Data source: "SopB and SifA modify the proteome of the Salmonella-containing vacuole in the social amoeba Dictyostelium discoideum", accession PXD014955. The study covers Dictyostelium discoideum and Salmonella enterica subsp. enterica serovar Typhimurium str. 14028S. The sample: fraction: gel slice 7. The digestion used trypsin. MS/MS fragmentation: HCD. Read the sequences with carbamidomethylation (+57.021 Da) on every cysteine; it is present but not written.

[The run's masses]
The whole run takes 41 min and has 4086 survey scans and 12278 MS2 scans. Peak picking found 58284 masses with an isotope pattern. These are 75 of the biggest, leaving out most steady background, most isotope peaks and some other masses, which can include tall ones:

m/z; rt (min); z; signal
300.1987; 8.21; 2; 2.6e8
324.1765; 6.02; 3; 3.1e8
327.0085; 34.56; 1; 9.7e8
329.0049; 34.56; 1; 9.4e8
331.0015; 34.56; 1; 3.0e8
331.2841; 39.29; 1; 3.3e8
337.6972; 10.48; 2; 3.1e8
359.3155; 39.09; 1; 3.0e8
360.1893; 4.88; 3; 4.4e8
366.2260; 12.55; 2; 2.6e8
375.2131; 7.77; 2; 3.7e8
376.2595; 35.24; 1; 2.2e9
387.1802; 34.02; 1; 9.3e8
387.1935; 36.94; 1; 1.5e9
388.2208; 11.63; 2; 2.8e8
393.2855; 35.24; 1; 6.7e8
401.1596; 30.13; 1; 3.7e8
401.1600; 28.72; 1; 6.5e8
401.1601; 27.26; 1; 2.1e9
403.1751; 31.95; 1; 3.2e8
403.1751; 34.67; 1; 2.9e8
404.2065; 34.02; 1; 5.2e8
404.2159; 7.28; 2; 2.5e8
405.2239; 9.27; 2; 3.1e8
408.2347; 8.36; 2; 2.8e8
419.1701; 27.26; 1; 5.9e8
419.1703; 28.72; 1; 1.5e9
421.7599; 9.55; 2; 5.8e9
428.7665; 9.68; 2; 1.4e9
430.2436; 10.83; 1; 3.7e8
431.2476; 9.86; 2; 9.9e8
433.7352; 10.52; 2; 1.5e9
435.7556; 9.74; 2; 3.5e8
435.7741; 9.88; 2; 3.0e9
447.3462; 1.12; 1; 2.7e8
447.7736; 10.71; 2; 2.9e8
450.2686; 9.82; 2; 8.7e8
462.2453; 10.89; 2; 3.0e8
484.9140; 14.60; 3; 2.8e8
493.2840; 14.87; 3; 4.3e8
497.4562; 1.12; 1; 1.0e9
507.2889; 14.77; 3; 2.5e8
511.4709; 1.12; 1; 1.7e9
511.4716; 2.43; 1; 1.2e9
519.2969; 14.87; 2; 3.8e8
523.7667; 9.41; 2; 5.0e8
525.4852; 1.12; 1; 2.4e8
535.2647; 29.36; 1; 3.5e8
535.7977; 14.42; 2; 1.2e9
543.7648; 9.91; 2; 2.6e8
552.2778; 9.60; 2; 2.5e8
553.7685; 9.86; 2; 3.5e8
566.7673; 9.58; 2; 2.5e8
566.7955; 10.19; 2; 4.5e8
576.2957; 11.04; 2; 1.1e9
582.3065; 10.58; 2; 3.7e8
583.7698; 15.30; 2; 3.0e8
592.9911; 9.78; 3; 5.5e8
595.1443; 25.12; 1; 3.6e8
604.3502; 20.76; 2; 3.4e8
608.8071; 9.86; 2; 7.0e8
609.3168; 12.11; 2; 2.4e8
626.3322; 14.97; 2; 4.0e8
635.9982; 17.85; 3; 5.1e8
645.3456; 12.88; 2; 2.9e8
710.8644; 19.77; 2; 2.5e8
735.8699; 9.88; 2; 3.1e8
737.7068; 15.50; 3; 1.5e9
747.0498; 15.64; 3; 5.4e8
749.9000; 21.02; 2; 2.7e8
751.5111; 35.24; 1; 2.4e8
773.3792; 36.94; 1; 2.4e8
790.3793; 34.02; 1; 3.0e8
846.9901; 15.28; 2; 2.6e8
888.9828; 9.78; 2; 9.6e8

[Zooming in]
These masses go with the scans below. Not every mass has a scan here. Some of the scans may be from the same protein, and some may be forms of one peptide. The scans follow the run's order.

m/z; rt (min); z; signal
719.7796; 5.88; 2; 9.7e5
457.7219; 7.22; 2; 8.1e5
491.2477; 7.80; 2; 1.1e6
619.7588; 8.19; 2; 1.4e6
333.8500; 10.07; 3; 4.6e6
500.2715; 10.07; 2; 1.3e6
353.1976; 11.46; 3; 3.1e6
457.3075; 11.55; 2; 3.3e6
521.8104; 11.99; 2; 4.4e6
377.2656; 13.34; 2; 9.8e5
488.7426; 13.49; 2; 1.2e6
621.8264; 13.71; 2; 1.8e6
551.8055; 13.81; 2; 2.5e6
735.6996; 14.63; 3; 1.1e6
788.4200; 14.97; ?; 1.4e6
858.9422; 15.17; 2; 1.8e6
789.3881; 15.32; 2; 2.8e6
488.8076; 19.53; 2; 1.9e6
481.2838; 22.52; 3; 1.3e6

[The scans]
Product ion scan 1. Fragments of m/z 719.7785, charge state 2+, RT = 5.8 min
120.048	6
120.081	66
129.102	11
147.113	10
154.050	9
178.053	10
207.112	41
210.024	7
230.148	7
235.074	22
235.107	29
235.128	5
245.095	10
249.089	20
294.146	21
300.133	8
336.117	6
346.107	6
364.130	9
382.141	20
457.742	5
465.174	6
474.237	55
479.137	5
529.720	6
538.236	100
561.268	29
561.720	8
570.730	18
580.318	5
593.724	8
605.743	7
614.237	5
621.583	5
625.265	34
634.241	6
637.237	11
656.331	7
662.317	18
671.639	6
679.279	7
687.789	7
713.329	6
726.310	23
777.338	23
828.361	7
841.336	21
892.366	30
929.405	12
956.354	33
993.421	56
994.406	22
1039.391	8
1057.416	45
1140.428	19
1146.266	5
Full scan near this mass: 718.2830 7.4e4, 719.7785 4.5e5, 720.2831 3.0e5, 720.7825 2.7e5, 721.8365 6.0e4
Likeliest peptide: FSM[Oxidation]TDDTSPMM[Dioxidation]K (confidence 45%); or FSM[Oxidation]TDDTSPM[Dioxidation]MK (confidence 45%)
Localization is not certain.
Assignments under the best match:
imm. F 120.08
y1-H2O 129.10
y1 147.11
a2 207.11
int SM[Oxidation] 235.07
b2 235.11
int M[Oxidation]T 249.09
b3-H2O 364.13
b3 382.14
b4-H2O 465.17
y4 538.24
y10-H2O++ 593.72
y5 625.27
y11-H2O++ 637.24
y6 726.31
y7 841.34
y8 956.35
y9-H2O 1039.39
y9 1057.42

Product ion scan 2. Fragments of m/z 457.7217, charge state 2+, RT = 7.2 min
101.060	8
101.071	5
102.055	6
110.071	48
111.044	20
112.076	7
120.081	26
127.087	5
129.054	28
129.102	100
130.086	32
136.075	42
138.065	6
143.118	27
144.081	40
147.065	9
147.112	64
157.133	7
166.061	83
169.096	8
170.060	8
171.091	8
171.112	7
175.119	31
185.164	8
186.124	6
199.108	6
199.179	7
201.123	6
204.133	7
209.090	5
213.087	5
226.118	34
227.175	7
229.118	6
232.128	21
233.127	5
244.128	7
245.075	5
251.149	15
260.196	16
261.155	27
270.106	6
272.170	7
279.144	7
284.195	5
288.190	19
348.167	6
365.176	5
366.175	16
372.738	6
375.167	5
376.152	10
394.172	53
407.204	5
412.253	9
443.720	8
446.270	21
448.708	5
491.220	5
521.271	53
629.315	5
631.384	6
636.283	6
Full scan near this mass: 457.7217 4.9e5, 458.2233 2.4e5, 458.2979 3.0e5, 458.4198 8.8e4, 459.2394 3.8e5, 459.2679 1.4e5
Likeliest peptide: [Formyl]-HIDPYNK (confidence 90%)
Assignments:
imm. H 110.07
y1-H2O 129.10
y1-NH3 130.09
imm. Y 136.08
a1 138.07
y1 147.11
b1 166.06
int ID-CO 201.12
int DP 213.09
int ID 229.12
y2-NH3 244.13
a2 251.15
y2 261.16
b2 279.14
a3 366.18
int PYN 375.17
b6-NH3++ 376.15
b3 394.17
b4 491.22
y4 521.27

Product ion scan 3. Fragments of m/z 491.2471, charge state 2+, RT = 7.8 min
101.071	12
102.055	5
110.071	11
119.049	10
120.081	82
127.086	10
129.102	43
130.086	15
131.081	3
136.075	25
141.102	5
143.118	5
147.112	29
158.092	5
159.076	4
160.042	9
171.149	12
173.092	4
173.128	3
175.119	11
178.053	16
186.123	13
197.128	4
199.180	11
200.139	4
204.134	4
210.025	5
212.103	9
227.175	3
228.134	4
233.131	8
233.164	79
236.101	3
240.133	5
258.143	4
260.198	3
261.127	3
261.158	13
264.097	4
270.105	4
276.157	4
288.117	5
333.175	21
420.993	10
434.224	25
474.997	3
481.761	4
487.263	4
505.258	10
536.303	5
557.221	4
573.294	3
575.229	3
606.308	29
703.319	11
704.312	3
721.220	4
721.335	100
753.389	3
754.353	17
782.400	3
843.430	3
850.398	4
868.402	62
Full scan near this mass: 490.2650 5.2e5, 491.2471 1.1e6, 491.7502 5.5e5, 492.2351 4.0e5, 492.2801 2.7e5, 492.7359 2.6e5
Likeliest peptide: IFDTATGEK (confidence 99%)
Assignments:
imm. E 102.06
imm. F 120.08
y1-H2O 129.10
y1-NH3 130.09
int TG-CO 131.08
y1 147.11
int TG 159.08
int TA 173.09
a2 233.16
y2-H2O 258.14
b2 261.16
int DTA-H2O 270.11
y2 276.16
int DTA 288.12
y3 333.18
y4 434.22
y5 505.26
y6 606.31
y7-H2O 703.32
y7-NH3 704.31
y7 721.34
y8-H2O 850.40
y8 868.40

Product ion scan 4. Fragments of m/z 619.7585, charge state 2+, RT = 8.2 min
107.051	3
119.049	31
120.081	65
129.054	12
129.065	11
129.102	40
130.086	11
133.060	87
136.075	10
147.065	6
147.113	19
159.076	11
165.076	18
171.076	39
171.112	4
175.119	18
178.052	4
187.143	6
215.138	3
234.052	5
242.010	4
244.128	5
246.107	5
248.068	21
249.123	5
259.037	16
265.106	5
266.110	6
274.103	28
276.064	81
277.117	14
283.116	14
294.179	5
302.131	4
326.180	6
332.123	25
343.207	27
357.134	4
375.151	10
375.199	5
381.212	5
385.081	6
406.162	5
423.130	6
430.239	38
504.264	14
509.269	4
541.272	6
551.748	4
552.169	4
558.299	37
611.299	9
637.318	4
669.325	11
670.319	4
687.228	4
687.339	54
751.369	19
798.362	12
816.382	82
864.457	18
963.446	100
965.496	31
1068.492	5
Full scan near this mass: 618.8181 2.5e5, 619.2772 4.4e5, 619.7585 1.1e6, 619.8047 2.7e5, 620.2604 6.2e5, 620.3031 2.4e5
Likeliest peptide: DCFEEQSPAR (confidence 99%)
Assignments:
imm. F 120.08
y1 175.12
a2 248.07
int FE-CO 249.12
b2 276.06
int FE 277.12
y3-NH3 326.18
y3 343.21
int FEE 406.16
b3 423.13
y4 430.24
y5-NH3 541.27
b4 552.17
y5 558.30
y6-H2O 669.33
y6-NH3 670.32
y6 687.34
y7-H2O 798.36
y7 816.38
y8 963.45

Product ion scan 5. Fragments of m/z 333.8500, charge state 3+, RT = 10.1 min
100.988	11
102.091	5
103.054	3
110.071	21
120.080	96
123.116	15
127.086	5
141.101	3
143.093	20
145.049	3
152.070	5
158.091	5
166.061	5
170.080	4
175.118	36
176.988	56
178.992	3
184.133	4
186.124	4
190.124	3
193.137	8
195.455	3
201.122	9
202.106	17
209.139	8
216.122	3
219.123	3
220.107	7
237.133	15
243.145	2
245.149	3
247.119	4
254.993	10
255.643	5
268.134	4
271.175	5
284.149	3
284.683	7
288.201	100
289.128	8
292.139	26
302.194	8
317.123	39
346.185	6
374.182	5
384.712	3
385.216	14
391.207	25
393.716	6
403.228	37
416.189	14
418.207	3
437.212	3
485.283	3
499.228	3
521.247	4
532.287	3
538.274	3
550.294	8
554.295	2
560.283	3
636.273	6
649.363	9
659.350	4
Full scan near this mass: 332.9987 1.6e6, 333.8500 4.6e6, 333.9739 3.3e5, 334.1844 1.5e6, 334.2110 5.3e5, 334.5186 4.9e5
Likeliest peptide: NVHVFDIR (confidence 98%)
Assignments:
imm. H 110.07
imm. F 120.08
y1-NH3 158.09
y1 175.12
a2 186.12
int VH-CO 209.14
int VH 237.13
y2-NH3 271.18
y2 288.20
y6-H2O++ 384.71
y3-H2O 385.22
y6++ 393.72
y3 403.23
int HVFD 499.23
y4-H2O 532.29
y4 550.29
y5 649.36

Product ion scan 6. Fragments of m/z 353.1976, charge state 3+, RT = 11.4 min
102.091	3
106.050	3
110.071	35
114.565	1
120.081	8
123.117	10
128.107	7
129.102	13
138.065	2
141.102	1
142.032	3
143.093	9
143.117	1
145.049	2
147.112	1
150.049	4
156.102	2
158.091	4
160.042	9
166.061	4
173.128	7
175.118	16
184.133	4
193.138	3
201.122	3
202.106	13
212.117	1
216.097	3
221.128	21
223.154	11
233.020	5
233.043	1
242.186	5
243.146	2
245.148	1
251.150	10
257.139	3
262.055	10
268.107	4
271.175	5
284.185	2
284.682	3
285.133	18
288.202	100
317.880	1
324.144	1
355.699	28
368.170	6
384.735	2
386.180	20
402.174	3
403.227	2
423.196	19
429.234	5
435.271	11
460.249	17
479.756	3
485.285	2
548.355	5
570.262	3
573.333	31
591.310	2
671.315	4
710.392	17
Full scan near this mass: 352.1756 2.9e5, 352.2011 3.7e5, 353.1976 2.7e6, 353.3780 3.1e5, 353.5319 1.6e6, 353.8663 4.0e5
Likeliest peptide: VTFHIGDIR (confidence 99%)
Assignments:
imm. H 110.07
imm. F 120.08
y1-NH3 158.09
a2 173.13
y1 175.12
b2 201.12
int HI-CO 223.15
int HI 251.15
int FH-CO 257.14
y2-NH3 271.18
int FH 285.13
y2 288.20
y6++ 355.70
int TFH-H2O 368.17
int TFH 386.18
y3 403.23
int HIGD 423.20
y7++ 429.23
y4 460.25
y8++ 479.76
y5 573.33
y6 710.39

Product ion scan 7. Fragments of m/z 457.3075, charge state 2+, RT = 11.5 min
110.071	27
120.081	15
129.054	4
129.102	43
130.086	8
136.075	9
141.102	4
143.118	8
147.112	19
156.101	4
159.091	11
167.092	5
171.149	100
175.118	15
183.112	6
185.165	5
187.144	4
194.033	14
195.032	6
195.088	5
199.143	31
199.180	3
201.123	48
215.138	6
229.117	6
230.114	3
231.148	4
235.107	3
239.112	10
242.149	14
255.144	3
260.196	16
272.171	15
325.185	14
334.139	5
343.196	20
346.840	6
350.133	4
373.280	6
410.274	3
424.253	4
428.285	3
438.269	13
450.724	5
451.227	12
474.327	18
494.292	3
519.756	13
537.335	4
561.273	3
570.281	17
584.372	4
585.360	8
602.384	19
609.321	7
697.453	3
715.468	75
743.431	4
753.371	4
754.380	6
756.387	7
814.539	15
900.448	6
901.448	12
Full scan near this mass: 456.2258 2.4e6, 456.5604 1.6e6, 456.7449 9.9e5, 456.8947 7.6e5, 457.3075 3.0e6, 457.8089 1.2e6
Likeliest peptide: VVIQTIIK (confidence 99%)
Assignments:
y1-H2O 129.10
y1-NH3 130.09
y1 147.11
a2 171.15
int TI-CO 187.14
b2 199.14
int TI 215.14
int QT 230.11
int IQ 242.15
y2 260.20
int IQT-H2O 325.19
int IQT 343.20
y3 373.28
y4 474.33
y5-H2O 584.37
y5-NH3 585.36
y5 602.38
y6-H2O 697.45
y6 715.47
y7 814.54

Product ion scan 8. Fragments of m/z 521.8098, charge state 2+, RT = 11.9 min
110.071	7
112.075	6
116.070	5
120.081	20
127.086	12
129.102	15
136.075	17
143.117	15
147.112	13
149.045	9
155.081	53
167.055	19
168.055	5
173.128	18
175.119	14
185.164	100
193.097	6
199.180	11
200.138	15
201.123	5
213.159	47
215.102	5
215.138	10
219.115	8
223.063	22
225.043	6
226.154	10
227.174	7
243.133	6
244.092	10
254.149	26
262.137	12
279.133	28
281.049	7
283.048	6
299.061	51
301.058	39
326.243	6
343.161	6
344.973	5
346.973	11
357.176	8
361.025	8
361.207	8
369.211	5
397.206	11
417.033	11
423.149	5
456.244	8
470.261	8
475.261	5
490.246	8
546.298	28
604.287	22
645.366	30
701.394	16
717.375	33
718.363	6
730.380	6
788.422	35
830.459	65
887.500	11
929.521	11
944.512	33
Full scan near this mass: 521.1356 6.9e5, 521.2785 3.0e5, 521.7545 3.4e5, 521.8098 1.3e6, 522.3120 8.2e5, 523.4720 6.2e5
Likeliest peptide: IVILNEVDK (confidence 99%)
Assignments:
y1-H2O 129.10
y1 147.11
a2 185.16
b2 213.16
y2 262.14
b3 326.24
int NEV 343.16
int LNE 357.18
y3 361.21
int LNEV 456.24
int ILNE 470.26
y4 490.25
y5 604.29
y6 717.38
y7 830.46
y8 929.52

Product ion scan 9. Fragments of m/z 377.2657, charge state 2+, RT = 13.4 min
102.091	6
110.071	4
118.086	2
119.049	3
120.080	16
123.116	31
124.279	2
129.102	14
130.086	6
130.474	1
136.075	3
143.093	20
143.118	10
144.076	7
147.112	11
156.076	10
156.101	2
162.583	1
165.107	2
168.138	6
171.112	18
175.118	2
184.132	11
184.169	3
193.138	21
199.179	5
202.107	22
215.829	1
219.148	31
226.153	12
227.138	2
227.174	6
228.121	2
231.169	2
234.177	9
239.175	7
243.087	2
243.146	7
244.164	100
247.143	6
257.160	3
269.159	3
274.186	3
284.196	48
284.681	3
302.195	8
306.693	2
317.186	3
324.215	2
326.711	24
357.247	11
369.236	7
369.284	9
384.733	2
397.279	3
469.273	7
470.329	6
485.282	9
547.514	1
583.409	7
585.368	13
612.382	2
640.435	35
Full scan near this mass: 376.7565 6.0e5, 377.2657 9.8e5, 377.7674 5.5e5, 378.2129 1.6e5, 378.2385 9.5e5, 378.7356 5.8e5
Likeliest peptide: LGLLIPK (confidence 90%)
Assignments:
y1-H2O 129.10
y1-NH3 130.09
a2 143.12
y1 147.11
b2 171.11
int LL-CO 199.18
y2-H2O 226.15
y2-NH3 227.14
int LL 227.17
y2 244.16
b3 284.20
y3 357.25
a4 369.28
b4 397.28
y4 470.33
y5 583.41
y6 640.44

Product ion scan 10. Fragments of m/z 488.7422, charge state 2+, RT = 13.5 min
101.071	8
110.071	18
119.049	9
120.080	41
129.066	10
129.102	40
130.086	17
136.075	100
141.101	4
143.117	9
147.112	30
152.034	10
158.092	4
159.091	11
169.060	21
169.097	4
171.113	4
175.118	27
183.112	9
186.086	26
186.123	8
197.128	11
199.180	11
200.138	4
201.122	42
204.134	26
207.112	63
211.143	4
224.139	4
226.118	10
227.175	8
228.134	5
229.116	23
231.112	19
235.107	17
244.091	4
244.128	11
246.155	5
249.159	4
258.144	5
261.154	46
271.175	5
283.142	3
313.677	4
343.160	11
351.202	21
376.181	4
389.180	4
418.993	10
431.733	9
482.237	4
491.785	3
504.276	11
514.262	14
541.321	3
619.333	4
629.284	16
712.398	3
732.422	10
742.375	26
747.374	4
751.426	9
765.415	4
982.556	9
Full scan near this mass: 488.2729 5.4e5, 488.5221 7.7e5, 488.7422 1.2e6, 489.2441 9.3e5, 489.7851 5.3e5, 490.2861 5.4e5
Likeliest peptide: AYIDYFGK (confidence 95%)
Assignments:
imm. F 120.08
y1-H2O 129.10
y1-NH3 130.09
imm. Y 136.08
y1 147.11
y2-H2O 186.12
int ID-CO 201.12
y2 204.13
a2 207.11
int ID 229.12
b2 235.11
y3 351.20
y4 514.26
y5 629.28
y6 742.38

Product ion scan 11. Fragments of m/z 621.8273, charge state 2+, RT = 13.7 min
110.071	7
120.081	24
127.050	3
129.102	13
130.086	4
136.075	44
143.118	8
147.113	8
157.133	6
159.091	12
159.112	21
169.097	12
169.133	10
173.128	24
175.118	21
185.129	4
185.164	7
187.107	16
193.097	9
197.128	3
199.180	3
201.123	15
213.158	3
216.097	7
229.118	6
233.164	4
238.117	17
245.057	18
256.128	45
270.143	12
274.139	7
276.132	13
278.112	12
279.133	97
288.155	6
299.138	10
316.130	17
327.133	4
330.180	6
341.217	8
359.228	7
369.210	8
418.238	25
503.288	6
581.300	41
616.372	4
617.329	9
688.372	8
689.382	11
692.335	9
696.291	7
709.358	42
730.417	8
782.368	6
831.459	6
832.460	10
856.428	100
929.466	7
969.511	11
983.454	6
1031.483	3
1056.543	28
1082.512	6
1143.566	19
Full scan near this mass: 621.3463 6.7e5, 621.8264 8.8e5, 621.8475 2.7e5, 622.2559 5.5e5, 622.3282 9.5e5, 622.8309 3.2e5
Likeliest peptide: VSSIFQYGSVR (confidence 99%)
Assignments:
imm. F 120.08
imm. Y 136.08
a2 159.11
b2-H2O 169.10
int SI-CO 173.13
y1 175.12
b2 187.11
int SI 201.12
b3-H2O 256.13
int SSI-H2O 270.14
b3 274.14
int FQ 276.13
int SSI 288.16
b4-H2O 369.21
y4 418.24
y5 581.30
y6-NH3 692.34
y6 709.36
y7 856.43
y8 969.51
y9 1056.54
y10 1143.57

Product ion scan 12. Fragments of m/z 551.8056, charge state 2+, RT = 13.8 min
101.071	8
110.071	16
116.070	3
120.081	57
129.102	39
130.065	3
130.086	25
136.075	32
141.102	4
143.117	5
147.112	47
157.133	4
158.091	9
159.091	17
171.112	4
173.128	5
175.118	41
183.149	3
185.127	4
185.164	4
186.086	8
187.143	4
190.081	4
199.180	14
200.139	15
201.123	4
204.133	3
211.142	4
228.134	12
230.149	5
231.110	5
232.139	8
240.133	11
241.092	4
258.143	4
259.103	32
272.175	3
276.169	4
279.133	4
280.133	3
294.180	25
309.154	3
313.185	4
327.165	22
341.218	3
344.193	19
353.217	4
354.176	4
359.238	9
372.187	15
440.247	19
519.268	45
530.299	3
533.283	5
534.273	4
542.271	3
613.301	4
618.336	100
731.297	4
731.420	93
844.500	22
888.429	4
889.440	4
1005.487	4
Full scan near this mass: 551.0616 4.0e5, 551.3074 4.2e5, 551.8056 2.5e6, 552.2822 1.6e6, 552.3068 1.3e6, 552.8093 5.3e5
Likeliest peptide: GSNLLVCALR (confidence 99%)
Assignments:
int AL-CO 157.13
y1-NH3 158.09
y1 175.12
int AL 185.13
int NL-CO 200.14
int NL 228.13
a3 231.11
b3-H2O 241.09
b3 259.10
int NLL 341.22
a4 344.19
b4-H2O 354.18
y3 359.24
b4 372.19
y4 519.27
y5 618.34
y6 731.42
y7 844.50

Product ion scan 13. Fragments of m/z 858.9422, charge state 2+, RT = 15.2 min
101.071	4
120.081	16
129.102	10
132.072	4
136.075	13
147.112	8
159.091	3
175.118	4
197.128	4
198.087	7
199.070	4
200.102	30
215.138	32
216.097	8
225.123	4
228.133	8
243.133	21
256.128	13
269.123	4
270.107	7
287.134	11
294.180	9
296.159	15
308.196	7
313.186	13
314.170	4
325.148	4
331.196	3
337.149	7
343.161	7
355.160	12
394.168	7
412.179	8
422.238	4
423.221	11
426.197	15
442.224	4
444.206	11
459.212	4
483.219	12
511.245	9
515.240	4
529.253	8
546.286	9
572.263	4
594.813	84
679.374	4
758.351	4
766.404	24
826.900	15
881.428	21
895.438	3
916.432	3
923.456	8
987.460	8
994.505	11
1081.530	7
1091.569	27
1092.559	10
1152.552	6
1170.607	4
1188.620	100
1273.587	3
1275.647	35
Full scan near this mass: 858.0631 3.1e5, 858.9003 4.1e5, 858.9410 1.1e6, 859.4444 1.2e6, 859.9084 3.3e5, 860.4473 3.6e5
Likeliest peptide: EIAQSPPIDSGSLGAFK (confidence 99%)
Assignments:
imm. Q 101.07
imm. F 120.08
y1-H2O 129.10
y1 147.11
int QS-H2O 198.09
int AQ 200.10
a2 215.14
int QS 216.10
b2-H2O 225.12
b2 243.13
int AQS-H2O 269.12
int AQS 287.13
y2 294.18
b3-H2O 296.16
int PPI 308.20
int IAQ 313.19
b3 314.17
y4 422.24
int PPID 423.22
b4 442.22
b5-H2O 511.25
b5 529.25
y11++ 546.29
y12++ 594.81
y7 679.37
y8 766.40
y9 881.43
y10 994.51
y11 1091.57
y12-H2O 1170.61
y12 1188.62
y13 1275.65

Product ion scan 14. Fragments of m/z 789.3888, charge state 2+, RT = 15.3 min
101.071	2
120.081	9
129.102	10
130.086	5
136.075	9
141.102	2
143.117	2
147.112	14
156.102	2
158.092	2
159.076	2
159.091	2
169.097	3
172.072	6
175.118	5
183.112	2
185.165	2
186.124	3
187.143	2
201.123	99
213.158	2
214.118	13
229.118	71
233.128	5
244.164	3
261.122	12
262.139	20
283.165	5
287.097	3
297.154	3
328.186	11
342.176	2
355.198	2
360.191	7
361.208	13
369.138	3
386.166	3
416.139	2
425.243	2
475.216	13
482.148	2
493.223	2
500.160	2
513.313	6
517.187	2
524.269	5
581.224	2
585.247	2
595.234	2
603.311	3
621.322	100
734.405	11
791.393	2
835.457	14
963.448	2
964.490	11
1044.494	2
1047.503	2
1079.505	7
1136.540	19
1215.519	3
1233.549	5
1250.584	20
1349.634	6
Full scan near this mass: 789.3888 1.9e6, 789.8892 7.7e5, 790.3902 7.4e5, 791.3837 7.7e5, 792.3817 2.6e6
Likeliest peptide: DIVNGDETLPYVDK (confidence 99%)
Assignments:
y1-H2O 129.10
y1-NH3 130.09
imm. Y 136.08
y1 147.11
int NG 172.07
int IV-CO 185.17
int VN-CO 186.12
a2 201.12
int IV 213.16
int VN 214.12
b2 229.12
int PY-CO 233.13
int PY 261.12
y2 262.14
int NGD 287.10
b3 328.19
int PYV 360.19
y3 361.21
int VNGD 386.17
int NGDE 416.14
int PYVD 475.22
y4 524.27
y5-H2O 603.31
y5 621.32
y6 734.41
y7 835.46
y8 964.49
y10 1136.54
y11-NH3 1233.55
y11 1250.58

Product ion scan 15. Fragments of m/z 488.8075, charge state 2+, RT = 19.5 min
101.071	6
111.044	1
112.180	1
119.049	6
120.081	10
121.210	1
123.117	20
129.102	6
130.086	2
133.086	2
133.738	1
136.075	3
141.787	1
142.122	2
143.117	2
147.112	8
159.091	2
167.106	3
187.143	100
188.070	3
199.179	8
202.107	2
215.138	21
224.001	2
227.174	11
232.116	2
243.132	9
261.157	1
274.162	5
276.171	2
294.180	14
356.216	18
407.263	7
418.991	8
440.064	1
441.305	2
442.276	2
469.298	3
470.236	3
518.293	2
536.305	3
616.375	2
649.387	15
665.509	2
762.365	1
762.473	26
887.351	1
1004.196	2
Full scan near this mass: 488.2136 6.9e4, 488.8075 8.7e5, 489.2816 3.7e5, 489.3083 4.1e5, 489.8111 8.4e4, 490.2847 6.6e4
Likeliest peptide: TLLLEIFK (confidence 95%)
Assignments:
imm. F 120.08
y1-H2O 129.10
y1-NH3 130.09
y1 147.11
a2 187.14
int LL-CO 199.18
b2 215.14
int LL 227.17
int LE 243.13
int IF 261.16
y2-H2O 276.17
y2 294.18
int LLE 356.22
y3 407.26
b4 441.31
int LLLE 469.30
y4-H2O 518.29
y4 536.31
y5 649.39
y6 762.47

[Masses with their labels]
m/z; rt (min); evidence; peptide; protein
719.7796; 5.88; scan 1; FSM[Oxidation]TDDTSPMM[Dioxidation]K (site uncertain); oxaB
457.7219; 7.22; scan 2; [Formyl]-HIDPYNK; 3beta-hydroxysteroid dehydrogenase (Q54TU9)
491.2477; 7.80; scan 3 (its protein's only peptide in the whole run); IFDTATGEK; wdr45l (rests on one peptide)
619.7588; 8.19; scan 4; DCFEEQSPAR; rfc3
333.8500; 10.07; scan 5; NVHVFDIR; 3beta-hydroxysteroid dehydrogenase (Q54TU9)
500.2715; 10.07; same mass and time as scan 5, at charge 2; NVHVFDIR; 3beta-hydroxysteroid dehydrogenase (Q54TU9)
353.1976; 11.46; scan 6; VTFHIGDIR; 3beta-hydroxysteroid dehydrogenase (Q54TU9)
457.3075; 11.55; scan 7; VVIQTIIK; rfc3
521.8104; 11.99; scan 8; IVILNEVDK; rfc3
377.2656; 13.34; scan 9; LGLLIPK; -
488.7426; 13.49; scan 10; AYIDYFGK; Uncharacterized protein (Q54JX1)
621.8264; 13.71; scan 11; VSSIFQYGSVR; oxaB
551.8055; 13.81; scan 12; GSNLLVCALR; 3beta-hydroxysteroid dehydrogenase (Q54TU9)
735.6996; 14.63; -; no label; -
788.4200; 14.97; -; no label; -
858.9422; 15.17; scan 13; EIAQSPPIDSGSLGAFK; rfc3
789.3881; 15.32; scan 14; DIVNGDETLPYVDK; 3beta-hydroxysteroid dehydrogenase (Q54TU9)
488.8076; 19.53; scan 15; TLLLEIFK; rfc3
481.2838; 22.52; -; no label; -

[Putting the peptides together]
- Scans 1 and 11: 2 peptides of Membrane insertase YidC/Oxa/ALB C-terminal domain-containing protein (oxaB, Q54UB7). These scans cover residues 282-304 of its 418 residues.
- Scans 2, 5, 6, 12 and 14: 5 peptides of 3beta-hydroxysteroid dehydrogenase (DDB_G0281487, Q54TU9). These scans cover residues 29-36, 44-52, 119-139 and 153-162 of its 349 residues.
- Scans 4, 7, 8, 13 and 15: 5 peptides of Probable replication factor C subunit 3 (rfc3, Q54BN3). These scans cover residues 106-139, 260-269 and 293-300 of its 347 residues.